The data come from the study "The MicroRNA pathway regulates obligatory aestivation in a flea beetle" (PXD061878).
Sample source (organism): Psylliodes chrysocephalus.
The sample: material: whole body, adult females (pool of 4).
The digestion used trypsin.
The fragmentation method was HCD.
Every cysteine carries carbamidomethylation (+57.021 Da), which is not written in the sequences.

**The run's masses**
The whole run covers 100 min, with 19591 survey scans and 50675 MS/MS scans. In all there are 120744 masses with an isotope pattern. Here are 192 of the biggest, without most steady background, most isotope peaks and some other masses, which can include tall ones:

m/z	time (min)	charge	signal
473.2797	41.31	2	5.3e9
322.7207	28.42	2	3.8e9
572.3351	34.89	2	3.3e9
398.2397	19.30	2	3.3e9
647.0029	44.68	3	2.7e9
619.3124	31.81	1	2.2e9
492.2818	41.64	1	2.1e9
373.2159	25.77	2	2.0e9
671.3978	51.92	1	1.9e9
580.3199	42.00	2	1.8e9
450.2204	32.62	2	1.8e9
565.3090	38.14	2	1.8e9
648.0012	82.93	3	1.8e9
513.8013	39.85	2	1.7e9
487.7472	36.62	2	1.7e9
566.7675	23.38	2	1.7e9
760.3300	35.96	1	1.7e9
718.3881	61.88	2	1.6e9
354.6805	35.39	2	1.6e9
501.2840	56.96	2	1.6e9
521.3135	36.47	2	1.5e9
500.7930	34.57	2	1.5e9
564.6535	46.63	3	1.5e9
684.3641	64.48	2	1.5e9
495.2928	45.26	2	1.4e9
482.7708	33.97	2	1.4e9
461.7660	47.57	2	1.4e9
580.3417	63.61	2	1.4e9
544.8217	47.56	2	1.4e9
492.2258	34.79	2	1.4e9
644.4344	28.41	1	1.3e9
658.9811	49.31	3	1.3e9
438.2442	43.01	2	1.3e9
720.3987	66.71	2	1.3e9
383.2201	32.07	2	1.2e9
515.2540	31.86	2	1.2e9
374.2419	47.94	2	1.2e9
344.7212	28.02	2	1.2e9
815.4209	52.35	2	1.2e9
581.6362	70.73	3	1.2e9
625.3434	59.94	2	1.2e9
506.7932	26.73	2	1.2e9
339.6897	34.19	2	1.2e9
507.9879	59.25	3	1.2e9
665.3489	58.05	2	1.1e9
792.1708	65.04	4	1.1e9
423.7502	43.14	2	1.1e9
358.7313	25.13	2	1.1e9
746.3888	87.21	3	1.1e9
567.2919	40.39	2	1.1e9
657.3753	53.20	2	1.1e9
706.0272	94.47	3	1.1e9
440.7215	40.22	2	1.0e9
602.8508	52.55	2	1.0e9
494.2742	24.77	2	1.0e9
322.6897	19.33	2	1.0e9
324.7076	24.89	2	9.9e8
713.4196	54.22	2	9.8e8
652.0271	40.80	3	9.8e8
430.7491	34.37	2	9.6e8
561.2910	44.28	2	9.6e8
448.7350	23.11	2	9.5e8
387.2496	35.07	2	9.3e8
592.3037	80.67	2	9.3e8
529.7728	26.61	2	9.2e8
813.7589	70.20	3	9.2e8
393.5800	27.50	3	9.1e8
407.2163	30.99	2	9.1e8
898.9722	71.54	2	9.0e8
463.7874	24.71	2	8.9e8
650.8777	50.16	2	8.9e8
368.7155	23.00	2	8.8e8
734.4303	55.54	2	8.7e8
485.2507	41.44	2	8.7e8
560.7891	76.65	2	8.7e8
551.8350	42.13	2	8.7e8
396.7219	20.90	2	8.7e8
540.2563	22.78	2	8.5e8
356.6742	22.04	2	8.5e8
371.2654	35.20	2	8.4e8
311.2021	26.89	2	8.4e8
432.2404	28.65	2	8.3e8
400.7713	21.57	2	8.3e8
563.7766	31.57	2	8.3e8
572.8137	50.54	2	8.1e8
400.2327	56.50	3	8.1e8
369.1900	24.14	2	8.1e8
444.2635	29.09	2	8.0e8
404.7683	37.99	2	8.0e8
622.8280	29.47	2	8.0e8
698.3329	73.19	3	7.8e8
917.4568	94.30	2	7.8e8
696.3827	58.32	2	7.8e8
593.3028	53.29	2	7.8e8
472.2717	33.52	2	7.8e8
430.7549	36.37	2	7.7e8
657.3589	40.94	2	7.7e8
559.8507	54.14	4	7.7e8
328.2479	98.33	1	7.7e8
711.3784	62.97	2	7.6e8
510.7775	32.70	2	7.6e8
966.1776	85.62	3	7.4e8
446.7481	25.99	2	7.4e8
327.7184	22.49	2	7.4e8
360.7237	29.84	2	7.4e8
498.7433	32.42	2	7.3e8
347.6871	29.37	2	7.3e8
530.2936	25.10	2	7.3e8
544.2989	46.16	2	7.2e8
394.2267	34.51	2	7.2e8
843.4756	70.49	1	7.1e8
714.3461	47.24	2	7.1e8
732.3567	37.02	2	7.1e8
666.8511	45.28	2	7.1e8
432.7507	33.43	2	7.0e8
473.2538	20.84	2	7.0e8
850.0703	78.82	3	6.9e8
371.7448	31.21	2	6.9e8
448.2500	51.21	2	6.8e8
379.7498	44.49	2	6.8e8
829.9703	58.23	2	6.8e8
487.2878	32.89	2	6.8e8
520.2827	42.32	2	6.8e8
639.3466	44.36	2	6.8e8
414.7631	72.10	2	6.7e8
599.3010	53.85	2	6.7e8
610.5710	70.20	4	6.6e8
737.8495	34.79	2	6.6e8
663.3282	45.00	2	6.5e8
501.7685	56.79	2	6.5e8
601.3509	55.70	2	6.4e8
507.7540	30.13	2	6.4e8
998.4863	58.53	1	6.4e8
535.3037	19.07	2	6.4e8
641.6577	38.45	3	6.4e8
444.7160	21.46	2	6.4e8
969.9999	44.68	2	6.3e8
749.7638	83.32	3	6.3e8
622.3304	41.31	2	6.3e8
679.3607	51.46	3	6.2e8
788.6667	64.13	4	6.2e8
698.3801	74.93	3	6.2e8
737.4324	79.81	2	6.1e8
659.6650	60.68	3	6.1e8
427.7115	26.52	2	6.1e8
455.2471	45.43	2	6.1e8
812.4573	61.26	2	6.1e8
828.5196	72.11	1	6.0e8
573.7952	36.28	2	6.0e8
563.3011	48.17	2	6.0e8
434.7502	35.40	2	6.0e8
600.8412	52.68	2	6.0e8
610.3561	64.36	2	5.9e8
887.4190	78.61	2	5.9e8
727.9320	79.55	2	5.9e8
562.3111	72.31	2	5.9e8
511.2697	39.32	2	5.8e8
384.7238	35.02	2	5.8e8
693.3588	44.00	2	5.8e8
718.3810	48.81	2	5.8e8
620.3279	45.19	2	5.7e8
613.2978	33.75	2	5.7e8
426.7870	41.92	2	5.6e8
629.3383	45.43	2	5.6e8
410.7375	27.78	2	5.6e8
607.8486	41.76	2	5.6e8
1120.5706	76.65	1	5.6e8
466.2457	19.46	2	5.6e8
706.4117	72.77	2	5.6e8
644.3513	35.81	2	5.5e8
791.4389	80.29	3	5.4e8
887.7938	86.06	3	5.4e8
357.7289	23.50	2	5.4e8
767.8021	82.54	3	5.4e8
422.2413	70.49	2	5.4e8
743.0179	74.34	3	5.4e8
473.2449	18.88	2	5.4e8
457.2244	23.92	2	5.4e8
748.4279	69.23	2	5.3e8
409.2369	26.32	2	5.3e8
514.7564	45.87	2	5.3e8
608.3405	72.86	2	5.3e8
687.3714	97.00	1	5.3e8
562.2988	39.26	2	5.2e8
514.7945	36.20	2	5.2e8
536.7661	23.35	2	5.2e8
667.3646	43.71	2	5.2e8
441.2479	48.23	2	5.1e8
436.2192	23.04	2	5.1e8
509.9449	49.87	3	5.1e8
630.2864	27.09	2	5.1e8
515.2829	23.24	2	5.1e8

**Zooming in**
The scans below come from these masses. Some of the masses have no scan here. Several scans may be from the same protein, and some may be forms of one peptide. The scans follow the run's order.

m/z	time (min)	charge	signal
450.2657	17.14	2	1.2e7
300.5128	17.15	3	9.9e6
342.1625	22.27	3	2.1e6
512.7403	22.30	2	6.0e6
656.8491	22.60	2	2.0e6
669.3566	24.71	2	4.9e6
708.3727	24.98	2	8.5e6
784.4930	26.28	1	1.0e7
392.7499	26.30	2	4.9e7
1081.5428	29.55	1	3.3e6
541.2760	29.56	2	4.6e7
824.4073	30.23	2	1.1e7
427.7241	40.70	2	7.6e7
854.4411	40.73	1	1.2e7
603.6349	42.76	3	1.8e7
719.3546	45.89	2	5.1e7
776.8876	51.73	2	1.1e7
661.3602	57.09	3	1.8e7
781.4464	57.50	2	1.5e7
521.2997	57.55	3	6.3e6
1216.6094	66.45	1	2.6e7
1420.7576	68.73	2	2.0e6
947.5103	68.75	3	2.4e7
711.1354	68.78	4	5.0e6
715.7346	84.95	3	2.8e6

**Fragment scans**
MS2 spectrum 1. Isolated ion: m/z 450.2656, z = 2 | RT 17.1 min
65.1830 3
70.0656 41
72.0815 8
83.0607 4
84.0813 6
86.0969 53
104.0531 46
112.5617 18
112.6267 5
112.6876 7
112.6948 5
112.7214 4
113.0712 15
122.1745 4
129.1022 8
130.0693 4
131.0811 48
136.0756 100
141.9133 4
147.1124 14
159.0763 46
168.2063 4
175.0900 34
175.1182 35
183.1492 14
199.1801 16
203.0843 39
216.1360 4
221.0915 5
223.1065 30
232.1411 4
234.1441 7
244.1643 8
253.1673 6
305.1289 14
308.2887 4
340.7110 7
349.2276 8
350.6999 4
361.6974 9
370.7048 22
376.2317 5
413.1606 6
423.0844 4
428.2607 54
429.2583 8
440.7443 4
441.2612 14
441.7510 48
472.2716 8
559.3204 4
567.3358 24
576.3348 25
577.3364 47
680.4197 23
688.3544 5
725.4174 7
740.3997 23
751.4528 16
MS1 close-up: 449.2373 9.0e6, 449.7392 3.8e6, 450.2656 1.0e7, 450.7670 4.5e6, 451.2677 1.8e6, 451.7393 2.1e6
Top candidate: MAIRPVGR
Match probability: 0.85
Competing matches: another sequence or form, probability 0.15
Ions assigned:
65.1830 3 n/a
70.0656 41 P immonium
72.0815 8 V immonium
83.0607 4 n/a
84.0813 6 n/a
86.0969 53 L/I immonium
104.0531 46 M immonium
112.5617 18 n/a
112.6267 5 n/a
112.6876 7 n/a
112.6948 5 n/a
112.7214 4 n/a
113.0712 15 n/a
122.1745 4 n/a
129.1022 8 n/a
130.0693 4 n/a
131.0811 48 n/a
136.0756 100 n/a
141.9133 4 n/a
147.1124 14 n/a
159.0763 46 n/a
168.2063 4 n/a
175.0900 34 a2
175.1182 35 y1
183.1492 14 n/a
199.1801 16 n/a
203.0843 39 b2
216.1360 4 n/a
221.0915 5 n/a
223.1065 30 n/a
232.1411 4 y2
234.1441 7 n/a
244.1643 8 n/a
253.1673 6 n/a
305.1289 14 n/a
308.2887 4 n/a
340.7110 7 y6-17(2+)
349.2276 8 y6(2+)
350.6999 4 n/a
361.6974 9 n/a
370.7048 22 n/a
376.2317 5 y7-17(2+)
413.1606 6 n/a
423.0844 4 n/a
428.2607 54 y4
429.2583 8 n/a
440.7443 4 n/a
441.2612 14 parent-18(2+)
441.7510 48 parent-17(2+)
472.2716 8 b4
559.3204 4 n/a
567.3358 24 y5-17
576.3348 25 n/a
577.3364 47 n/a
680.4197 23 y6-17
688.3544 5 n/a
725.4174 7 b7
740.3997 23 n/a
751.4528 16 y7-17

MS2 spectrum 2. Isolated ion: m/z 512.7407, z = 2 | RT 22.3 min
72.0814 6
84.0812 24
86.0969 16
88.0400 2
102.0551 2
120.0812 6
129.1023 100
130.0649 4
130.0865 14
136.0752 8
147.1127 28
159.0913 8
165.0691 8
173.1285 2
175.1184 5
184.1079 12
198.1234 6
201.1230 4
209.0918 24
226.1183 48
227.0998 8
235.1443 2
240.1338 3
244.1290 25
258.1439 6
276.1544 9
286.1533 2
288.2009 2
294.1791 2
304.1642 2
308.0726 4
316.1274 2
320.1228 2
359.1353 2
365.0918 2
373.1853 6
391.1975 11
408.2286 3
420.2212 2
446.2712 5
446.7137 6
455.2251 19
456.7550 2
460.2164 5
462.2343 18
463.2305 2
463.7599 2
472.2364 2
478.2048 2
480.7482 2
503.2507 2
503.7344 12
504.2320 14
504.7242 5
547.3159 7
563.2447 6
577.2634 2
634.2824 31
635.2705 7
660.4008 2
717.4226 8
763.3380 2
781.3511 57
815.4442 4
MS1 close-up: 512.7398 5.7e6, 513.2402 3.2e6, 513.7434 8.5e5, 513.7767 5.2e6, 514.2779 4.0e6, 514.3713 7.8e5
Top candidate: DKFGDWEK
Match probability: 0.99
Competing matches: none in contention
Ions assigned:
72.0814 6 n/a
84.0812 24 K-17 immonium
86.0969 16 n/a
88.0400 2 a1
102.0551 2 E immonium
120.0812 6 F immonium
129.1023 100 y1-18
130.0649 4 n/a
130.0865 14 y1-17
136.0752 8 n/a
147.1127 28 y1
159.0913 8 W immonium
165.0691 8 n/a
173.1285 2 n/a
175.1184 5 n/a
184.1079 12 n/a
198.1234 6 n/a
201.1230 4 n/a
209.0918 24 n/a
226.1183 48 b2-18
227.0998 8 b2-17
235.1443 2 n/a
240.1338 3 n/a
244.1290 25 b2
258.1439 6 y2-18
276.1544 9 y2
286.1533 2 n/a
288.2009 2 n/a
294.1791 2 n/a
304.1642 2 n/a
308.0726 4 n/a
316.1274 2 int(WE)
320.1228 2 int(FGD)
359.1353 2 int(GDW)
365.0918 2 n/a
373.1853 6 b3-18
391.1975 11 b3
408.2286 3 n/a
420.2212 2 n/a
446.2712 5 n/a
446.7137 6 y7-17(2+)
455.2251 19 y7(2+)
456.7550 2 n/a
460.2164 5 n/a
462.2343 18 y3
463.2305 2 n/a
463.7599 2 n/a
472.2364 2 n/a
478.2048 2 n/a
480.7482 2 n/a
503.2507 2 n/a
503.7344 12 parent-18(2+)
504.2320 14 parent-17(2+)
504.7242 5 n/a
547.3159 7 n/a
563.2447 6 b5
577.2634 2 y4
634.2824 31 y5
635.2705 7 n/a
660.4008 2 n/a
717.4226 8 n/a
763.3380 2 y6-18
781.3511 57 y6
815.4442 4 n/a
Probable second peptide in the scan: M(+15.99)CGLTTGLR [z=2] - y1 175.1184, y2 288.2009, b2 308.0726, b3 365.0918, y4 446.2712, y5 547.3159, y6 660.4008, y7 717.4226

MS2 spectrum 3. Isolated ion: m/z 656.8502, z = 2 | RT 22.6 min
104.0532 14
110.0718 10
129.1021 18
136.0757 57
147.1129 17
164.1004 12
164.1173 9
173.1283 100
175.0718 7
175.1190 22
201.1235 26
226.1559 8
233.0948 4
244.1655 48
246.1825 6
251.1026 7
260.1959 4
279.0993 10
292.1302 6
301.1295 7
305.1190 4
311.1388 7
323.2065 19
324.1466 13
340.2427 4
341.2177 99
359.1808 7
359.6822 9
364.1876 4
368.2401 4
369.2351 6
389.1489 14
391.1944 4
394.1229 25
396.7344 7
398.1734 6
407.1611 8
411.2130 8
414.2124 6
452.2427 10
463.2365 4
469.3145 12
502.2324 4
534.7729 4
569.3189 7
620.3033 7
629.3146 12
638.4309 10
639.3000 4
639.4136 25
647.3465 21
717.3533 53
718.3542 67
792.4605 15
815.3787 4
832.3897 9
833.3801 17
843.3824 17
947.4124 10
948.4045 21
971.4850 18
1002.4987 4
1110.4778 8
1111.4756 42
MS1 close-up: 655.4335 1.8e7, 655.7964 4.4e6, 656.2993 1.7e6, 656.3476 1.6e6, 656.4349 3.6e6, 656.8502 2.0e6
Top candidate: SSMTLHWKPPK selected as M+1
Match probability: 0.99
Competing matches: none in contention
Ions assigned:
104.0532 14 M immonium
110.0718 10 H immonium
129.1021 18 y1-18
136.0757 57 n/a
147.1129 17 y1
164.1004 12 n/a
164.1173 9 n/a
173.1283 100 n/a
175.0718 7 b2
175.1190 22 n/a
201.1235 26 n/a
226.1559 8 y2-18
233.0948 4 n/a
244.1655 48 y2
246.1825 6 n/a
251.1026 7 n/a
260.1959 4 n/a
279.0993 10 n/a
292.1302 6 n/a
301.1295 7 n/a
305.1190 4 n/a
311.1388 7 n/a
323.2065 19 y3-18
324.1466 13 n/a
340.2427 4 n/a
341.2177 99 y3
359.1808 7 n/a
359.6822 9 n/a
364.1876 4 n/a
368.2401 4 n/a
369.2351 6 n/a
389.1489 14 b4-18
391.1944 4 n/a
394.1229 25 n/a
396.7344 7 y6(2+)
398.1734 6 n/a
407.1611 8 b4
411.2130 8 n/a
414.2124 6 n/a
452.2427 10 int(HWK)
463.2365 4 n/a
469.3145 12 y4
502.2324 4 b5-18
534.7729 4 b9(2+)
569.3189 7 y9(2+)
620.3033 7 n/a
629.3146 12 n/a
638.4309 10 n/a
639.3000 4 b6-18
639.4136 25 n/a
647.3465 21 parent-18(2+)
717.3533 53 n/a
718.3542 67 n/a
792.4605 15 y6
815.3787 4 n/a
832.3897 9 n/a
833.3801 17 n/a
843.3824 17 b7
947.4124 10 n/a
948.4045 21 n/a
971.4850 18 b8
1002.4987 4 n/a
1110.4778 8 n/a
1111.4756 42 n/a

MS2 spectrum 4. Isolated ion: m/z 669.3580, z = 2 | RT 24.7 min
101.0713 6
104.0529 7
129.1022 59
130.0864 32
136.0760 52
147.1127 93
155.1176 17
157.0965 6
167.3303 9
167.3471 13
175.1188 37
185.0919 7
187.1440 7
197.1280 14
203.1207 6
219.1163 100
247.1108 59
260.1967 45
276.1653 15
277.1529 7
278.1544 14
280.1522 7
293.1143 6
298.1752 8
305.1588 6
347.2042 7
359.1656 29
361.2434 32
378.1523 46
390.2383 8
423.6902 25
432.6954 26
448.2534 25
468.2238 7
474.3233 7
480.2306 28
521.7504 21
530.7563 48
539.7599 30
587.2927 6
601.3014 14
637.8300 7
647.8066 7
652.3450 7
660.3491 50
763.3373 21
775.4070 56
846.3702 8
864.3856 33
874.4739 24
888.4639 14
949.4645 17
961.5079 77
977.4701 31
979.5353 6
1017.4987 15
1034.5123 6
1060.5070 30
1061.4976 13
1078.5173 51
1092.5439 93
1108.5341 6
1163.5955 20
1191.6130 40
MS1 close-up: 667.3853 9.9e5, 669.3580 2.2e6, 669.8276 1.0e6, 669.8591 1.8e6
Top candidate: RSDSGPYTLTIK
Match probability: 0.99
Competing matches: none in contention
Ions assigned:
101.0713 6 n/a
104.0529 7 n/a
129.1022 59 y1-18
130.0864 32 y1-17
136.0760 52 Y immonium
147.1127 93 y1
155.1176 17 n/a
157.0965 6 n/a
167.3303 9 n/a
167.3471 13 n/a
175.1188 37 n/a
185.0919 7 n/a
187.1440 7 n/a
197.1280 14 n/a
203.1207 6 n/a
219.1163 100 n/a
247.1108 59 n/a
260.1967 45 y2
276.1653 15 n/a
277.1529 7 n/a
278.1544 14 n/a
280.1522 7 n/a
293.1143 6 n/a
298.1752 8 n/a
305.1588 6 n/a
347.2042 7 n/a
359.1656 29 b3
361.2434 32 y3
378.1523 46 n/a
390.2383 8 n/a
423.6902 25 b8-18(2+)
432.6954 26 b8(2+)
448.2534 25 n/a
468.2238 7 n/a
474.3233 7 y4
480.2306 28 b9-18(2+)
521.7504 21 n/a
530.7563 48 b10-18(2+)
539.7599 30 b10(2+)
587.2927 6 b11-18(2+)
601.3014 14 n/a
637.8300 7 n/a
647.8066 7 n/a
652.3450 7 n/a
660.3491 50 parent-18(2+)
763.3373 21 b7
775.4070 56 n/a
846.3702 8 b8-18
864.3856 33 b8
874.4739 24 n/a
888.4639 14 n/a
949.4645 17 n/a
961.5079 77 n/a
977.4701 31 b9
979.5353 6 y9
1017.4987 15 n/a
1034.5123 6 n/a
1060.5070 30 b10-18
1061.4976 13 b10-17
1078.5173 51 b10
1092.5439 93 n/a
1108.5341 6 n/a
1163.5955 20 y11-18
1191.6130 40 b11
Probable second peptide in the scan: M(+15.99)VMSVNNVTATR [z=2] - y1 175.1188, b2 247.1108, y2 276.1653, y3 347.2042, b3 378.1523, y4 448.2534, y7 775.4070, y8 874.4739, y9 961.5079, y10 1092.5439

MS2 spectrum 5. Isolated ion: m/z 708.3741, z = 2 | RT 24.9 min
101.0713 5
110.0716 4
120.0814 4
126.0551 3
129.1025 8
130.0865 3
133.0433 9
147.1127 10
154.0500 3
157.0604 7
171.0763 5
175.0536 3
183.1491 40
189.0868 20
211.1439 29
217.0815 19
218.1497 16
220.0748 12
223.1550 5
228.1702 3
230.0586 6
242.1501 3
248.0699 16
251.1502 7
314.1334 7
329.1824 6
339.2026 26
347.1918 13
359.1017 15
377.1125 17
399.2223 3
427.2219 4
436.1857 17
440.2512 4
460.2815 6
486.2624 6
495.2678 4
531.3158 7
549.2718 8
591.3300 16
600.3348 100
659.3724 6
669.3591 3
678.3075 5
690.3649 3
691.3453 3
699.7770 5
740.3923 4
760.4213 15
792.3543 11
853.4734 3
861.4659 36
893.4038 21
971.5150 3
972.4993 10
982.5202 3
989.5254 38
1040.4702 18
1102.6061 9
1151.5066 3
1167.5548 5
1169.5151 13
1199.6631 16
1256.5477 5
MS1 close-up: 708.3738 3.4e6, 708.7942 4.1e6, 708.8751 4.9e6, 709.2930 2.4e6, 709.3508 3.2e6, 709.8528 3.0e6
Top candidate: SEPLQTTQAIEAK
Match probability: 0.99
Competing matches: none in contention
Ions assigned:
101.0713 5 Q immonium
110.0716 4 n/a
120.0814 4 n/a
126.0551 3 n/a
129.1025 8 y1-18
130.0865 3 y1-17
133.0433 9 n/a
147.1127 10 y1
154.0500 3 n/a
157.0604 7 n/a
171.0763 5 n/a
175.0536 3 n/a
183.1491 40 int(PL-28)
189.0868 20 a2
211.1439 29 int(PL)
217.0815 19 b2
218.1497 16 y2
220.0748 12 n/a
223.1550 5 n/a
228.1702 3 n/a
230.0586 6 n/a
242.1501 3 int(LQ)
248.0699 16 n/a
251.1502 7 n/a
314.1334 7 b3
329.1824 6 y3-18
339.2026 26 int(PLQ)
347.1918 13 y3
359.1017 15 n/a
377.1125 17 n/a
399.2223 3 a4
427.2219 4 b4
436.1857 17 n/a
440.2512 4 int(PLQT)
460.2815 6 n/a
486.2624 6 y9-18(2+)
495.2678 4 y9(2+)
531.3158 7 y5
549.2718 8 n/a
591.3300 16 y11-18(2+)
600.3348 100 y11(2+)
659.3724 6 y6
669.3591 3 int(PLQTTQ)
678.3075 5 n/a
690.3649 3 n/a
691.3453 3 n/a
699.7770 5 n/a
740.3923 4 n/a
760.4213 15 y7
792.3543 11 n/a
853.4734 3 n/a
861.4659 36 y8
893.4038 21 n/a
971.5150 3 y9-18
972.4993 10 y9-17
982.5202 3 n/a
989.5254 38 y9
1040.4702 18 n/a
1102.6061 9 y10
1151.5066 3 n/a
1167.5548 5 n/a
1169.5151 13 n/a
1199.6631 16 y11
1256.5477 5 n/a
Probable second peptide in the scan: CSEFTNEICEK [z=2] - b2 248.0699, b3 377.1125, y3 436.1857, y4 549.2718, y5 678.3075, y6 792.3543, y7 893.4038, y8 1040.4702, y9 1169.5151, y10 1256.5477

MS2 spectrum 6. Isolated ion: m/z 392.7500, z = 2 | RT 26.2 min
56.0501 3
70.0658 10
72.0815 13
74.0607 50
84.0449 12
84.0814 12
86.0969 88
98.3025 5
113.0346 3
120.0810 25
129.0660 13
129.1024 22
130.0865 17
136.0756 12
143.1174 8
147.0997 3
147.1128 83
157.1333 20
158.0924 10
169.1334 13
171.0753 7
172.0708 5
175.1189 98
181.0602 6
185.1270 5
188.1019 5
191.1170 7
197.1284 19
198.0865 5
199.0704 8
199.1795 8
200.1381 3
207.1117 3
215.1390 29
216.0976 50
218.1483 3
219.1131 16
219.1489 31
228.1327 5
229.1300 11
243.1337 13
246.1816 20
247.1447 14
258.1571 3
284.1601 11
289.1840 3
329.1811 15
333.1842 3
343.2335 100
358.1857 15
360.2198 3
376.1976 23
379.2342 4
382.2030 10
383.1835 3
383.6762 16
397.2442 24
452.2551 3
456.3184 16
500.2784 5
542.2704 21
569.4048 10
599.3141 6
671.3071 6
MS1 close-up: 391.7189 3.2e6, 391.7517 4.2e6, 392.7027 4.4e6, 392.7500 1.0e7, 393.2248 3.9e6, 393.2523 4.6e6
Top candidate: TNLIPVK
Match probability: 0.99
Competing matches: none in contention
Ions assigned:
56.0501 3 n/a
70.0658 10 P immonium
72.0815 13 V immonium
74.0607 50 a1
84.0449 12 n/a
84.0814 12 K-17 immonium
86.0969 88 L/I immonium
98.3025 5 n/a
113.0346 3 n/a
120.0810 25 n/a
129.0660 13 n/a
129.1024 22 y1-18
130.0865 17 y1-17
136.0756 12 n/a
143.1174 8 n/a
147.0997 3 n/a
147.1128 83 y1
157.1333 20 n/a
158.0924 10 n/a
169.1334 13 int(PV-28)
171.0753 7 n/a
172.0708 5 n/a
175.1189 98 n/a
181.0602 6 n/a
185.1270 5 n/a
188.1019 5 a2
191.1170 7 n/a
197.1284 19 int(PV)
198.0865 5 b2-18
199.0704 8 b2-17
199.1795 8 n/a
200.1381 3 int(NL-28)
207.1117 3 n/a
215.1390 29 n/a
216.0976 50 b2
218.1483 3 n/a
219.1131 16 n/a
219.1489 31 n/a
228.1327 5 int(NL)
229.1300 11 n/a
243.1337 13 n/a
246.1816 20 y2
247.1447 14 n/a
258.1571 3 n/a
284.1601 11 n/a
289.1840 3 n/a
329.1811 15 b3
333.1842 3 n/a
343.2335 100 y3
358.1857 15 n/a
360.2198 3 n/a
376.1976 23 n/a
379.2342 4 n/a
382.2030 10 n/a
383.1835 3 n/a
383.6762 16 n/a
397.2442 24 n/a
452.2551 3 n/a
456.3184 16 y4
500.2784 5 n/a
542.2704 21 n/a
569.4048 10 y5
599.3141 6 n/a
671.3071 6 n/a

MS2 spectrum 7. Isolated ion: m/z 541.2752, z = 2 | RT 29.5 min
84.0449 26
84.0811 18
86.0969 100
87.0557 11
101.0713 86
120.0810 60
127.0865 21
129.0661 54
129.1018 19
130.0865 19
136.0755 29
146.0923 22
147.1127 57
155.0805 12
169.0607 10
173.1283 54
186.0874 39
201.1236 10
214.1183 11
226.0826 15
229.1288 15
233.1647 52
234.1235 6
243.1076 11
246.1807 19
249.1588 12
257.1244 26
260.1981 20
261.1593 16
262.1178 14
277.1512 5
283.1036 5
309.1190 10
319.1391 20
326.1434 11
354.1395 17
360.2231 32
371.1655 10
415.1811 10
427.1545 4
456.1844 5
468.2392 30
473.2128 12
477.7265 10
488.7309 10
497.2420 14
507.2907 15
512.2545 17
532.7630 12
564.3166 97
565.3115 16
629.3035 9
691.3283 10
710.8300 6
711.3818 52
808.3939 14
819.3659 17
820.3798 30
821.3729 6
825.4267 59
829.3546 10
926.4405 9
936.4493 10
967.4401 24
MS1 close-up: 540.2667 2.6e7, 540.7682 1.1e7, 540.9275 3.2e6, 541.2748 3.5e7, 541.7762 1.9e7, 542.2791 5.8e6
Top candidate: AGQNFGFNVK
Match probability: 0.99
Competing matches: none in contention
Ions assigned:
84.0449 26 Q-17 immonium
84.0811 18 K-17 immonium
86.0969 100 n/a
87.0557 11 N immonium
101.0713 86 a2
120.0810 60 F immonium
127.0865 21 n/a
129.0661 54 b2
129.1018 19 y1-18
130.0865 19 y1-17
136.0755 29 n/a
146.0923 22 n/a
147.1127 57 y1
155.0805 12 n/a
169.0607 10 n/a
173.1283 54 n/a
186.0874 39 int(GQ)
201.1236 10 n/a
214.1183 11 int(NV)
226.0826 15 n/a
229.1288 15 a3
233.1647 52 n/a
234.1235 6 int(NF-28)
243.1076 11 int(QN)
246.1807 19 y2
249.1588 12 n/a
257.1244 26 b3
260.1981 20 n/a
261.1593 16 n/a
262.1178 14 int(NF)
277.1512 5 n/a
283.1036 5 n/a
309.1190 10 n/a
319.1391 20 int(NFG)
326.1434 11 n/a
354.1395 17 b4-17
360.2231 32 y3
371.1655 10 b4
415.1811 10 n/a
427.1545 4 n/a
456.1844 5 n/a
468.2392 30 n/a
473.2128 12 n/a
477.7265 10 n/a
488.7309 10 n/a
497.2420 14 y9-17(2+)
507.2907 15 y4
512.2545 17 n/a
532.7630 12 parent-17(2+)
564.3166 97 y5
565.3115 16 n/a
629.3035 9 n/a
691.3283 10 n/a
710.8300 6 n/a
711.3818 52 y6
808.3939 14 y7-17
819.3659 17 n/a
820.3798 30 n/a
821.3729 6 n/a
825.4267 59 y7
829.3546 10 n/a
926.4405 9 n/a
936.4493 10 y8-17
967.4401 24 n/a

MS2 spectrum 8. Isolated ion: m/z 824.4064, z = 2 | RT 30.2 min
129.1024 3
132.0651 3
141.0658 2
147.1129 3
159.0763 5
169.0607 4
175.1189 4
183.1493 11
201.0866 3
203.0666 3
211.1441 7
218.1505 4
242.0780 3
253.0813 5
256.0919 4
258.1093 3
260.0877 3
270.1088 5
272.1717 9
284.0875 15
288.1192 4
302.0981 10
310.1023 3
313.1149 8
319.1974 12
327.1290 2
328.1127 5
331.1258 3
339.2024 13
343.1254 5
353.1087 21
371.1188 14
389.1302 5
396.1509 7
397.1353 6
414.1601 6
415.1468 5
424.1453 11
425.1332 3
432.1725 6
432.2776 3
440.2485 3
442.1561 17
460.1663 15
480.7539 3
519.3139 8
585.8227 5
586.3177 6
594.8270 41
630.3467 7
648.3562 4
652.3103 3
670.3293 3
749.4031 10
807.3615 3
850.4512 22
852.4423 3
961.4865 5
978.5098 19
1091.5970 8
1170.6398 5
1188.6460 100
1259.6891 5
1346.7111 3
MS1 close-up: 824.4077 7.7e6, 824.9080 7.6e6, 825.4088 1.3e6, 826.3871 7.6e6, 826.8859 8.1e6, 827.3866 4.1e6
Top candidate: EGDSAPLQTTESITAK
Match probability: 0.99
Competing matches: none in contention
Ions assigned:
129.1024 3 y1-18
132.0651 3 n/a
141.0658 2 n/a
147.1129 3 y1
159.0763 5 a2
169.0607 4 b2-18
175.1189 4 n/a
183.1493 11 int(PL-28)
201.0866 3 n/a
203.0666 3 int(DS)
211.1441 7 int(PL)
218.1505 4 y2
242.0780 3 int(GDS-18)
253.0813 5 n/a
256.0919 4 n/a
258.1093 3 n/a
260.0877 3 int(GDS)
270.1088 5 n/a
272.1717 9 n/a
284.0875 15 b3-18
288.1192 4 n/a
302.0981 10 b3
310.1023 3 n/a
313.1149 8 n/a
319.1974 12 y3
327.1290 2 n/a
328.1127 5 n/a
331.1258 3 int(GDSA)
339.2024 13 int(PLQ)
343.1254 5 n/a
353.1087 21 n/a
371.1188 14 b4-18
389.1302 5 b4
396.1509 7 n/a
397.1353 6 n/a
414.1601 6 n/a
415.1468 5 n/a
424.1453 11 n/a
425.1332 3 n/a
432.1725 6 a5
432.2776 3 y4
440.2485 3 int(PLQT)
442.1561 17 b5-18
460.1663 15 b5
480.7539 3 y9-18(2+)
519.3139 8 y5
585.8227 5 y11-18(2+)
586.3177 6 y11-17(2+)
594.8270 41 y11(2+)
630.3467 7 y12(2+)
648.3562 4 y6
652.3103 3 n/a
670.3293 3 n/a
749.4031 10 y7
807.3615 3 n/a
850.4512 22 y8
852.4423 3 n/a
961.4865 5 y9-17
978.5098 19 y9
1091.5970 8 y10
1170.6398 5 y11-18
1188.6460 100 y11
1259.6891 5 y12
1346.7111 3 y13

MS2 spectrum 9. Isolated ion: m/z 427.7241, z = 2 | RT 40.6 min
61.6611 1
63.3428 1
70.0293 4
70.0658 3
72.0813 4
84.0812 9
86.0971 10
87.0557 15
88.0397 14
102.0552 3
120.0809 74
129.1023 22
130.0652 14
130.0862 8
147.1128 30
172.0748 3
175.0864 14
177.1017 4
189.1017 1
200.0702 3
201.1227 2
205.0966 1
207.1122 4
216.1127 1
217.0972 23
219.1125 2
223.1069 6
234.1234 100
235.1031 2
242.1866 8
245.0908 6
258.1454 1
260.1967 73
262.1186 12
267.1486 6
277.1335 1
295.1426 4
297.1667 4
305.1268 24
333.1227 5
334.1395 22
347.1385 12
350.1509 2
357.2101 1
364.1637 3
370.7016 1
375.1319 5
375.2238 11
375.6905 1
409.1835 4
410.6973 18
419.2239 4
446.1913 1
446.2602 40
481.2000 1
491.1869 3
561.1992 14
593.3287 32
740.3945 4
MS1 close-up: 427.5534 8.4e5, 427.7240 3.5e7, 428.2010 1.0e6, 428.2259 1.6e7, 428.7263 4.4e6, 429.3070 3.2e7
Top candidate: NFFADLK
Match probability: 0.99
Competing matches: none in contention
Ions assigned:
61.6611 1 n/a
63.3428 1 n/a
70.0293 4 n/a
70.0658 3 n/a
72.0813 4 n/a
84.0812 9 K-17 immonium
86.0971 10 L/I immonium
87.0557 15 a1
88.0397 14 D immonium
102.0552 3 n/a
120.0809 74 F immonium
129.1023 22 y1-18
130.0652 14 n/a
130.0862 8 y1-17
147.1128 30 y1
172.0748 3 n/a
175.0864 14 n/a
177.1017 4 n/a
189.1017 1 n/a
200.0702 3 n/a
201.1227 2 n/a
205.0966 1 n/a
207.1122 4 n/a
216.1127 1 n/a
217.0972 23 n/a
219.1125 2 int(FA)
223.1069 6 n/a
234.1234 100 a2
235.1031 2 n/a
242.1866 8 y2-18
245.0908 6 b2-17
258.1454 1 n/a
260.1967 73 y2
262.1186 12 b2
267.1486 6 int(FF-28)
277.1335 1 n/a
295.1426 4 int(FF)
297.1667 4 y5(2+)
305.1268 24 n/a
333.1227 5 n/a
334.1395 22 int(FAD)
347.1385 12 n/a
350.1509 2 n/a
357.2101 1 y3-18
364.1637 3 n/a
370.7016 1 y6(2+)
375.1319 5 n/a
375.2238 11 y3
375.6905 1 n/a
409.1835 4 b3
410.6973 18 n/a
419.2239 4 n/a
446.1913 1 n/a
446.2602 40 y4
481.2000 1 n/a
491.1869 3 n/a
561.1992 14 n/a
593.3287 32 y5
740.3945 4 y6

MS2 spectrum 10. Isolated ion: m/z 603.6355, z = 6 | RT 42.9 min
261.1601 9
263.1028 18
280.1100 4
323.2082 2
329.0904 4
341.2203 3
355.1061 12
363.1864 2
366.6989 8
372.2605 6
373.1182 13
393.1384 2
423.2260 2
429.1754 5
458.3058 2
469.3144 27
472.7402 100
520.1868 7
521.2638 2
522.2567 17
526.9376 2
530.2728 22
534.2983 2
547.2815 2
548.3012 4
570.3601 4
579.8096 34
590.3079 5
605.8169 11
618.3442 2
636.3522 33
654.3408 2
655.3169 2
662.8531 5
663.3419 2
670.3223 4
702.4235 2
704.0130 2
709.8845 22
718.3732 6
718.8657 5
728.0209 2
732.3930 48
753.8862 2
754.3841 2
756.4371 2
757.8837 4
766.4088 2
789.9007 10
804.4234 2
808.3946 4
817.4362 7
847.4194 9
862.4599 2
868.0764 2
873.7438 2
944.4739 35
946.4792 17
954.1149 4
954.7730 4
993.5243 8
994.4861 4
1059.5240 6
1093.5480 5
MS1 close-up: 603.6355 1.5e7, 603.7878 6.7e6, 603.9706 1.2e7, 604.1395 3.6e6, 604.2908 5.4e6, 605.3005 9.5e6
Top candidate: DPFTKPDRPGVPQATDWDKDHVDLEWTPPKK selected as M+1
Match probability: 0.80
Competing matches: DPFTKPDRPGVPQ(+0.98)ATDWDKDHVDLEWTPPKK, probability 0.10
The extra dalton could be deamidation or an isotope peak.
Ions assigned under the best match:
261.1601 9 n/a
263.1028 18 n/a
280.1100 4 n/a
323.2082 2 n/a
329.0904 4 n/a
341.2203 3 n/a
355.1061 12 n/a
363.1864 2 n/a
366.6989 8 n/a
372.2605 6 y3
373.1182 13 n/a
393.1384 2 n/a
423.2260 2 n/a
429.1754 5 n/a
458.3058 2 n/a
469.3144 27 y4
472.7402 100 n/a
520.1868 7 n/a
521.2638 2 n/a
522.2567 17 n/a
526.9376 2 n/a
530.2728 22 n/a
534.2983 2 n/a
547.2815 2 b10-18(2+)
548.3012 4 y9-18(2+)
570.3601 4 y5
579.8096 34 n/a
590.3079 5 n/a
605.8169 11 b11(2+)
618.3442 2 n/a
636.3522 33 n/a
654.3408 2 b12(2+)
655.3169 2 n/a
662.8531 5 n/a
663.3419 2 n/a
670.3223 4 y16(3+)
702.4235 2 n/a
704.0130 2 y17(3+)
709.8845 22 n/a
718.3732 6 b13(2+)
718.8657 5 n/a
728.0209 2 n/a
732.3930 48 n/a
753.8862 2 b14(2+)
754.3841 2 b14(2+) isotope
756.4371 2 y6
757.8837 4 n/a
766.4088 2 n/a
789.9007 10 n/a
804.4234 2 b15(2+)
808.3946 4 n/a
817.4362 7 n/a
847.4194 9 n/a
862.4599 2 n/a
868.0764 2 n/a
873.7438 2 n/a
944.4739 35 n/a
946.4792 17 n/a
954.1149 4 b25(3+)
954.7730 4 n/a
993.5243 8 n/a
994.4861 4 n/a
1059.5240 6 n/a
1093.5480 5 b10-18

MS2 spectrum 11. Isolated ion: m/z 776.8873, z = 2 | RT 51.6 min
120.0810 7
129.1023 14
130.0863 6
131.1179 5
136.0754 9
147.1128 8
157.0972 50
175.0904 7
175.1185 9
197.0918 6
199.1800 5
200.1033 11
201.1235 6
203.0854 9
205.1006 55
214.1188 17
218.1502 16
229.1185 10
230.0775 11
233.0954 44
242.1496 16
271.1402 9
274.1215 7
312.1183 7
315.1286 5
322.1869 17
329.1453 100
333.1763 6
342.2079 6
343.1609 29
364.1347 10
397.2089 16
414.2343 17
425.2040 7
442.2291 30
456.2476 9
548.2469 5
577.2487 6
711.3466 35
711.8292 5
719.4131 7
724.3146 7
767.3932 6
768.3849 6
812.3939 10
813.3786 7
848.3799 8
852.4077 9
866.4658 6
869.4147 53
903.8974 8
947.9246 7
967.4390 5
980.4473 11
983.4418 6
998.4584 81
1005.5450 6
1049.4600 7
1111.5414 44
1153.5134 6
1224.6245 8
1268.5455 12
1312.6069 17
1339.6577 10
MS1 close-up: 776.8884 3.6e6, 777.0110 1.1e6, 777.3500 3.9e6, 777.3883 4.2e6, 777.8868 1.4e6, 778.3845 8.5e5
Top candidate: VNDLIEGTPYEFR
Match probability: 0.99
Competing matches: none in contention
Ions assigned:
120.0810 7 F immonium
129.1023 14 n/a
130.0863 6 n/a
131.1179 5 n/a
136.0754 9 Y immonium
147.1128 8 n/a
157.0972 50 n/a
175.0904 7 n/a
175.1185 9 y1
197.0918 6 b2-17
199.1800 5 n/a
200.1033 11 n/a
201.1235 6 int(DL-28)
203.0854 9 n/a
205.1006 55 n/a
214.1188 17 b2
218.1502 16 n/a
229.1185 10 int(DL)
230.0775 11 int(ND)
233.0954 44 n/a
242.1496 16 n/a
271.1402 9 n/a
274.1215 7 n/a
312.1183 7 b3-17
315.1286 5 n/a
322.1869 17 y2
329.1453 100 b3
333.1763 6 n/a
342.2079 6 n/a
343.1609 29 int(NDL)
364.1347 10 n/a
397.2089 16 n/a
414.2343 17 a4
425.2040 7 b4-17
442.2291 30 b4
456.2476 9 int(NDLI)
548.2469 5 n/a
577.2487 6 n/a
711.3466 35 y5
711.8292 5 n/a
719.4131 7 n/a
724.3146 7 n/a
767.3932 6 n/a
768.3849 6 n/a
812.3939 10 y6
813.3786 7 n/a
848.3799 8 n/a
852.4077 9 n/a
866.4658 6 n/a
869.4147 53 y7
903.8974 8 n/a
947.9246 7 n/a
967.4390 5 n/a
980.4473 11 y8-18
983.4418 6 n/a
998.4584 81 y8
1005.5450 6 n/a
1049.4600 7 n/a
1111.5414 44 y9
1153.5134 6 n/a
1224.6245 8 y10
1268.5455 12 n/a
1312.6069 17 n/a
1339.6577 10 y11

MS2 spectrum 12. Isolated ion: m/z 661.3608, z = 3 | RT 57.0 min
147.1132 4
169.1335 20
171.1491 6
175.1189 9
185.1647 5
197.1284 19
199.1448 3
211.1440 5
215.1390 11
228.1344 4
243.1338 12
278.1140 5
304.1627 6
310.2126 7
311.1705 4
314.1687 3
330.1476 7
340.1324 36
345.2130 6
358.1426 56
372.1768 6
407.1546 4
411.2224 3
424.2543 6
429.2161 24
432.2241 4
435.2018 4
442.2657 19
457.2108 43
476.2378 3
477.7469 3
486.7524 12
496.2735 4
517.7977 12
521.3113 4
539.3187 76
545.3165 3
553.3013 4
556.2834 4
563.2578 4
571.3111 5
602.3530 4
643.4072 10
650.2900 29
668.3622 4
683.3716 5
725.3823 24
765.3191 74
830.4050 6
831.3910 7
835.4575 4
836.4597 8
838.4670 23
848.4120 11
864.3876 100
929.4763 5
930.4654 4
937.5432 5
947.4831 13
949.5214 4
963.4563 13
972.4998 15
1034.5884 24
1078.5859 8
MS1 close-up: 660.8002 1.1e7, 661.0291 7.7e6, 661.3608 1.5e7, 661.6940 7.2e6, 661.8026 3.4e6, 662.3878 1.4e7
Top candidate: VGATIEYNVPVIGEPPPTK selected as M+1
Match probability: 0.99
Competing matches: none in contention
Ions assigned:
147.1132 4 y1
169.1335 20 n/a
171.1491 6 n/a
175.1189 9 n/a
185.1647 5 n/a
197.1284 19 n/a
199.1448 3 n/a
211.1440 5 n/a
215.1390 11 n/a
228.1344 4 b3
243.1338 12 n/a
278.1140 5 n/a
304.1627 6 n/a
310.2126 7 int(PVI)
311.1705 4 b4-18
314.1687 3 n/a
330.1476 7 n/a
340.1324 36 n/a
345.2130 6 y3
358.1426 56 n/a
372.1768 6 n/a
407.1546 4 int(EYN)
411.2224 3 y8-17(2+)
424.2543 6 b5-18
429.2161 24 n/a
432.2241 4 n/a
435.2018 4 n/a
442.2657 19 b5
457.2108 43 n/a
476.2378 3 n/a
477.7469 3 n/a
486.7524 12 n/a
496.2735 4 int(PVIGE)
517.7977 12 y10(2+)
521.3113 4 y5-18
539.3187 76 y5
545.3165 3 n/a
553.3013 4 b6-18
556.2834 4 n/a
563.2578 4 n/a
571.3111 5 b6
602.3530 4 n/a
643.4072 10 n/a
650.2900 29 n/a
668.3622 4 y6
683.3716 5 n/a
725.3823 24 y7
765.3191 74 n/a
830.4050 6 b8-18
831.3910 7 b8-17
835.4575 4 n/a
836.4597 8 n/a
838.4670 23 y8
848.4120 11 b8
864.3876 100 n/a
929.4763 5 b9-18
930.4654 4 b9-17
937.5432 5 y9
947.4831 13 b9
949.5214 4 n/a
963.4563 13 n/a
972.4998 15 n/a
1034.5884 24 y10
1078.5859 8 n/a

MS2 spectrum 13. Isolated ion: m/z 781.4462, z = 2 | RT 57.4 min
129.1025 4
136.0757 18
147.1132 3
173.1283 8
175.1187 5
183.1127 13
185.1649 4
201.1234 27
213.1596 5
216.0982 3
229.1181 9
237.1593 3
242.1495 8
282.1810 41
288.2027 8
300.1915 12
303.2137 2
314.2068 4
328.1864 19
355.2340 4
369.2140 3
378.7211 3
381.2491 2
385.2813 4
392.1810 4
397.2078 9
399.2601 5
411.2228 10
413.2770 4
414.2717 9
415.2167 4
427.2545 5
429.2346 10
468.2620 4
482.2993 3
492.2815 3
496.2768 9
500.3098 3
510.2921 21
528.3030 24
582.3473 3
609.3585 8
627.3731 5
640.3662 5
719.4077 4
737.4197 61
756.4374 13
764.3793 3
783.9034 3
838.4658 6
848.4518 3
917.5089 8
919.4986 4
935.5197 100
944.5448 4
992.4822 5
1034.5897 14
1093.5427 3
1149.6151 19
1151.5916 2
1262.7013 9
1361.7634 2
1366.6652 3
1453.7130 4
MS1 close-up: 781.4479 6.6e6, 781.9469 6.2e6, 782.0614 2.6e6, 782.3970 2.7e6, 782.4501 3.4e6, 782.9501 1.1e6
Top candidate: VTVLDVPTPPEGPLK
Match probability: 0.99
Competing matches: none in contention
Ions assigned:
129.1025 4 y1-18
136.0757 18 n/a
147.1132 3 y1
173.1283 8 a2
175.1187 5 n/a
183.1127 13 b2-18
185.1649 4 int(VL-28)
201.1234 27 b2
213.1596 5 int(VL)
216.0982 3 n/a
229.1181 9 int(LD)
237.1593 3 n/a
242.1495 8 n/a
282.1810 41 b3-18
288.2027 8 n/a
300.1915 12 b3
303.2137 2 n/a
314.2068 4 int(TVL)
328.1864 19 int(VLD)
355.2340 4 n/a
369.2140 3 y7(2+)
378.7211 3 n/a
381.2491 2 n/a
385.2813 4 a4
392.1810 4 n/a
397.2078 9 int(EGPL)
399.2601 5 n/a
411.2228 10 y8-17(2+)
413.2770 4 b4
414.2717 9 y4
415.2167 4 n/a
427.2545 5 int(VLDV)
429.2346 10 int(TVLD)
468.2620 4 y9(2+)
482.2993 3 n/a
492.2815 3 n/a
496.2768 9 n/a
500.3098 3 a5
510.2921 21 b5-18
528.3030 24 b5
582.3473 3 n/a
609.3585 8 b6-18
627.3731 5 b6
640.3662 5 y6
719.4077 4 y7-18
737.4197 61 y7
756.4374 13 n/a
764.3793 3 n/a
783.9034 3 n/a
838.4658 6 y8
848.4518 3 n/a
917.5089 8 y9-18
919.4986 4 n/a
935.5197 100 y9
944.5448 4 n/a
992.4822 5 n/a
1034.5897 14 y10
1093.5427 3 n/a
1149.6151 19 y11
1151.5916 2 n/a
1262.7013 9 y12
1361.7634 2 y13
1366.6652 3 n/a
1453.7130 4 n/a

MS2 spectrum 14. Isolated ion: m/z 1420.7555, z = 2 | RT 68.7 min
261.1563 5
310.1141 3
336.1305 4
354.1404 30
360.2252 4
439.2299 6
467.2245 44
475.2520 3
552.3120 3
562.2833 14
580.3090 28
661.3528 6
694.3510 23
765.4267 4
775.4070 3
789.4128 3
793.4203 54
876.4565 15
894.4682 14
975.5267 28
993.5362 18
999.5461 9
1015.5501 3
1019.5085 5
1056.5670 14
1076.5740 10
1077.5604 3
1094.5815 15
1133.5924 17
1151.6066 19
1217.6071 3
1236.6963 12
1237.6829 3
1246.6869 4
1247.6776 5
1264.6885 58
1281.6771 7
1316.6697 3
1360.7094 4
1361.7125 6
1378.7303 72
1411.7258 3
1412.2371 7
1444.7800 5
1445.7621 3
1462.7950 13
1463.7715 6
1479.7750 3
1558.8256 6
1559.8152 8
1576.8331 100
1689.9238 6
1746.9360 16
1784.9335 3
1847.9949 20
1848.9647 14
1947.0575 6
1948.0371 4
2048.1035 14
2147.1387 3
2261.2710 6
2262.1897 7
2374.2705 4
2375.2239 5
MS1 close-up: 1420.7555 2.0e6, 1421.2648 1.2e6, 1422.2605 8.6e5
Top candidate: DTHIINVTVTGIPTPPQGPLQVSDVNK
Match probability: 0.99
Competing matches: none in contention
Ions assigned:
261.1563 5 y2
310.1141 3 n/a
336.1305 4 b3-18
354.1404 30 b3
360.2252 4 y3
439.2299 6 a4
467.2245 44 b4
475.2520 3 y4
552.3120 3 a5
562.2833 14 y5
580.3090 28 b5
661.3528 6 y6
694.3510 23 b6
765.4267 4 a7
775.4070 3 b7-18
789.4128 3 y7
793.4203 54 b7
876.4565 15 b8-18
894.4682 14 b8
975.5267 28 b9-18
993.5362 18 b9
999.5461 9 y9
1015.5501 3 y20-18(2+)
1019.5085 5 n/a
1056.5670 14 y10
1076.5740 10 b10-18
1077.5604 3 b10-17
1094.5815 15 b10
1133.5924 17 b11-18
1151.6066 19 b11
1217.6071 3 n/a
1236.6963 12 a12
1237.6829 3 n/a
1246.6869 4 b12-18
1247.6776 5 n/a
1264.6885 58 b12
1281.6771 7 y12
1316.6697 3 n/a
1360.7094 4 y13-18
1361.7125 6 y13-17
1378.7303 72 y13
1411.7258 3 n/a
1412.2371 7 parent-17(2+)
1444.7800 5 b14-18
1445.7621 3 b14-17
1462.7950 13 b14
1463.7715 6 n/a
1479.7750 3 y14
1558.8256 6 y15-18
1559.8152 8 n/a
1576.8331 100 y15
1689.9238 6 y16
1746.9360 16 y17
1784.9335 3 n/a
1847.9949 20 y18
1848.9647 14 n/a
1947.0575 6 y19
1948.0371 4 n/a
2048.1035 14 y20
2147.1387 3 n/a
2261.2710 6 n/a
2262.1897 7 n/a
2374.2705 4 n/a
2375.2239 5 n/a

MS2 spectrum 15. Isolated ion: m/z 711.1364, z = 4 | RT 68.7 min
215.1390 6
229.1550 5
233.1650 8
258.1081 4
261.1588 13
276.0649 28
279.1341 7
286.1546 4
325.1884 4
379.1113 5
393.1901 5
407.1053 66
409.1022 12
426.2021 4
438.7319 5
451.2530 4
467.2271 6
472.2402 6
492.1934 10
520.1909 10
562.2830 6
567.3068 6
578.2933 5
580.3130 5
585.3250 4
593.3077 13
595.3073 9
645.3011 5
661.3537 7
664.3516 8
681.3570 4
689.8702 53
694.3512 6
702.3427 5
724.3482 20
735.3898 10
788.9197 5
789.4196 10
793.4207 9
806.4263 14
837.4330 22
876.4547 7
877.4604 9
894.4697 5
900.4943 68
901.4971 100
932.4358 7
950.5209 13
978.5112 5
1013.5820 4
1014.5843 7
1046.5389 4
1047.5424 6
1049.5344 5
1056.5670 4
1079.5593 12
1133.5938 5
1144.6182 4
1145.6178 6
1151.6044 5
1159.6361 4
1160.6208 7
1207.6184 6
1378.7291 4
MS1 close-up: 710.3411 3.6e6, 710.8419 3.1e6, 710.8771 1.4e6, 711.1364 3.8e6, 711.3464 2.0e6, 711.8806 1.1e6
Top candidate: DTHIINVTVTGIPTPPQGPLQVSDVNK selected as M+1
Match probability: 0.99
Competing matches: none in contention
Ions assigned:
215.1390 6 n/a
229.1550 5 n/a
233.1650 8 n/a
258.1081 4 n/a
261.1588 13 y2
276.0649 28 n/a
279.1341 7 n/a
286.1546 4 n/a
325.1884 4 n/a
379.1113 5 n/a
393.1901 5 n/a
407.1053 66 n/a
409.1022 12 n/a
426.2021 4 n/a
438.7319 5 b8-18(2+)
451.2530 4 n/a
467.2271 6 b4
472.2402 6 n/a
492.1934 10 n/a
520.1909 10 n/a
562.2830 6 y5
567.3068 6 b11-18(2+)
578.2933 5 int(PTPPQG)
580.3130 5 b5
585.3250 4 n/a
593.3077 13 n/a
595.3073 9 n/a
645.3011 5 n/a
661.3537 7 y6
664.3516 8 n/a
681.3570 4 y13-17(2+)
689.8702 53 y13(2+)
694.3512 6 b6
702.3427 5 n/a
724.3482 20 n/a
735.3898 10 n/a
788.9197 5 y15(2+)
789.4196 10 y7
793.4207 9 b7
806.4263 14 n/a
837.4330 22 n/a
876.4547 7 b8-18
877.4604 9 b8-18 isotope
894.4697 5 b8
900.4943 68 n/a
901.4971 100 n/a
932.4358 7 n/a
950.5209 13 n/a
978.5112 5 n/a
1013.5820 4 n/a
1014.5843 7 n/a
1046.5389 4 n/a
1047.5424 6 n/a
1049.5344 5 n/a
1056.5670 4 y10
1079.5593 12 n/a
1133.5938 5 b11-18
1144.6182 4 n/a
1145.6178 6 n/a
1151.6044 5 b11
1159.6361 4 n/a
1160.6208 7 n/a
1207.6184 6 n/a
1378.7291 4 y13

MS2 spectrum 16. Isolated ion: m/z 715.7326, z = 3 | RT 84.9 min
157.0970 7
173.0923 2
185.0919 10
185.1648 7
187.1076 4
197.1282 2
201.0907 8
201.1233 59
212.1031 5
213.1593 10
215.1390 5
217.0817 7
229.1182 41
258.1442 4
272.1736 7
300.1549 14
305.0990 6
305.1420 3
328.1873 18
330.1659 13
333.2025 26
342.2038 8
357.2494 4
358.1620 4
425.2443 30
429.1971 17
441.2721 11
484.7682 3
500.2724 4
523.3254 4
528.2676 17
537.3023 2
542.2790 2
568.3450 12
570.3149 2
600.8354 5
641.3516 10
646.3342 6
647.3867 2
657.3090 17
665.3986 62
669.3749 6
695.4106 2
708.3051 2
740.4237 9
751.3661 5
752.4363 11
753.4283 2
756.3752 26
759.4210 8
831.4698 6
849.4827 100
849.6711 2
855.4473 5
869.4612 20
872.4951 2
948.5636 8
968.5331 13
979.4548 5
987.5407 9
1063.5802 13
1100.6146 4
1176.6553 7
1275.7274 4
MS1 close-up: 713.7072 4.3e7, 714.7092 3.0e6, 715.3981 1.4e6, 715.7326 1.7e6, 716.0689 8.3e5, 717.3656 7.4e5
Top candidate: DIAEVEVIVLDVPSPPGGPLK selected as M+1
Match probability: 0.99
Competing matches: none in contention
Ions assigned:
157.0970 7 int(PS-28)
173.0923 2 n/a
185.0919 10 int(PS)
185.1648 7 int(VI-28)
187.1076 4 n/a
197.1282 2 int(VP)
201.0907 8 n/a
201.1233 59 a2
212.1031 5 int(PGG)
213.1593 10 int(VI)
215.1390 5 n/a
217.0817 7 n/a
229.1182 41 b2
258.1442 4 n/a
272.1736 7 n/a
300.1549 14 b3
305.0990 6 n/a
305.1420 3 n/a
328.1873 18 int(VEV)
330.1659 13 n/a
333.2025 26 y7(2+)
342.2038 8 int(EVI)
357.2494 4 y3
358.1620 4 int(EVE)
425.2443 30 y9(2+)
429.1971 17 b4
441.2721 11 int(VEVI)
484.7682 3 n/a
500.2724 4 a5
523.3254 4 n/a
528.2676 17 b5
537.3023 2 n/a
542.2790 2 n/a
568.3450 12 y6
570.3149 2 n/a
600.8354 5 n/a
641.3516 10 n/a
646.3342 6 n/a
647.3867 2 n/a
657.3090 17 b6
665.3986 62 y7
669.3749 6 n/a
695.4106 2 n/a
708.3051 2 n/a
740.4237 9 n/a
751.3661 5 n/a
752.4363 11 y8
753.4283 2 n/a
756.3752 26 b7
759.4210 8 n/a
831.4698 6 y9-18
849.4827 100 y9
849.6711 2 n/a
855.4473 5 n/a
869.4612 20 b8
872.4951 2 n/a
948.5636 8 n/a
968.5331 13 b9
979.4548 5 n/a
987.5407 9 n/a
1063.5802 13 y11
1100.6146 4 n/a
1176.6553 7 y12
1275.7274 4 y13

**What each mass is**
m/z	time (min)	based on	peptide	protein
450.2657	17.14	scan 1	MAIRPVGR	non-specific serine/threonine protein kinase (A0A9P0CR31)
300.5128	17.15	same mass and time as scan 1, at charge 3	MAIRPVGR	non-specific serine/threonine protein kinase (A0A9P0CR31)
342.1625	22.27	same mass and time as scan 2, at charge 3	DKFGDWEK	non-specific serine/threonine protein kinase (A0A9P0CR31)
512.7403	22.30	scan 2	DKFGDWEK	non-specific serine/threonine protein kinase (A0A9P0CR31)
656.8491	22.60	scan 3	SSMTLHWKPPK selected as M+1	non-specific serine/threonine protein kinase (A0A9P0CR31)
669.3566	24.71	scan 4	RSDSGPYTLTIK	non-specific serine/threonine protein kinase (A0A9P0CR31)
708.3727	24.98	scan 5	SEPLQTTQAIEAK	non-specific serine/threonine protein kinase (A0A9P0CR31)
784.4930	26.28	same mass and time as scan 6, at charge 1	TNLIPVK	non-specific serine/threonine protein kinase (A0A9P0CR31)
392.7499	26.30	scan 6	TNLIPVK	non-specific serine/threonine protein kinase (A0A9P0CR31)
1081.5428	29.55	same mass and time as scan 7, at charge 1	AGQNFGFNVK	non-specific serine/threonine protein kinase (A0A9P0CR31)
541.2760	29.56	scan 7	AGQNFGFNVK	non-specific serine/threonine protein kinase (A0A9P0CR31)
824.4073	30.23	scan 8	EGDSAPLQTTESITAK	non-specific serine/threonine protein kinase (A0A9P0CR31)
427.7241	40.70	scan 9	NFFADLK	non-specific serine/threonine protein kinase (A0A9P0CR31)
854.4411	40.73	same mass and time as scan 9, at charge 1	NFFADLK	non-specific serine/threonine protein kinase (A0A9P0CR31)
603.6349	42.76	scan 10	DPFTKPDRPGVPQATDWDKDHVDLEWTPPKK selected as M+1 (uncertain)	non-specific serine/threonine protein kinase (A0A9P0CR31)
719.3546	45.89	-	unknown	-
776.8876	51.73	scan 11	VNDLIEGTPYEFR	non-specific serine/threonine protein kinase (A0A9P0CR31)
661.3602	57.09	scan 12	VGATIEYNVPVIGEPPPTK selected as M+1	non-specific serine/threonine protein kinase (A0A9P0CR31)
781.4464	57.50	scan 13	VTVLDVPTPPEGPLK	non-specific serine/threonine protein kinase (A0A9P0CR31)
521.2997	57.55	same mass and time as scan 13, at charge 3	VTVLDVPTPPEGPLK	non-specific serine/threonine protein kinase (A0A9P0CR31)
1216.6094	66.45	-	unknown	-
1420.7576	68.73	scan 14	DTHIINVTVTGIPTPPQGPLQVSDVNK	non-specific serine/threonine protein kinase (A0A9P0CR31)
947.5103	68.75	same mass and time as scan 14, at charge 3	DTHIINVTVTGIPTPPQGPLQVSDVNK	non-specific serine/threonine protein kinase (A0A9P0CR31)
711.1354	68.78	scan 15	DTHIINVTVTGIPTPPQGPLQVSDVNK selected as M+1	non-specific serine/threonine protein kinase (A0A9P0CR31)
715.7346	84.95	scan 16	DIAEVEVIVLDVPSPPGGPLK selected as M+1	non-specific serine/threonine protein kinase (A0A9P0CR31)

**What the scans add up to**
- Scans 1, 2, 3, 4, 5, 6, 7, 8, 9, 10, 11, 12, 13, 14, 15 and 16: 15 peptides of non-specific serine/threonine protein kinase (PSYICH_LOCUS4557, A0A9P0CR31). These scans cover residues 4700-4707, 4724-4750, 4876-4883, 4941-4947, 4950-4959, 5018-5038, 5114-5126, 5193-5205, 5238-5244, 5247-5265, 5298-5309, 5321-5335, 5342-5352 and 5406-5452 of its 8904 residues.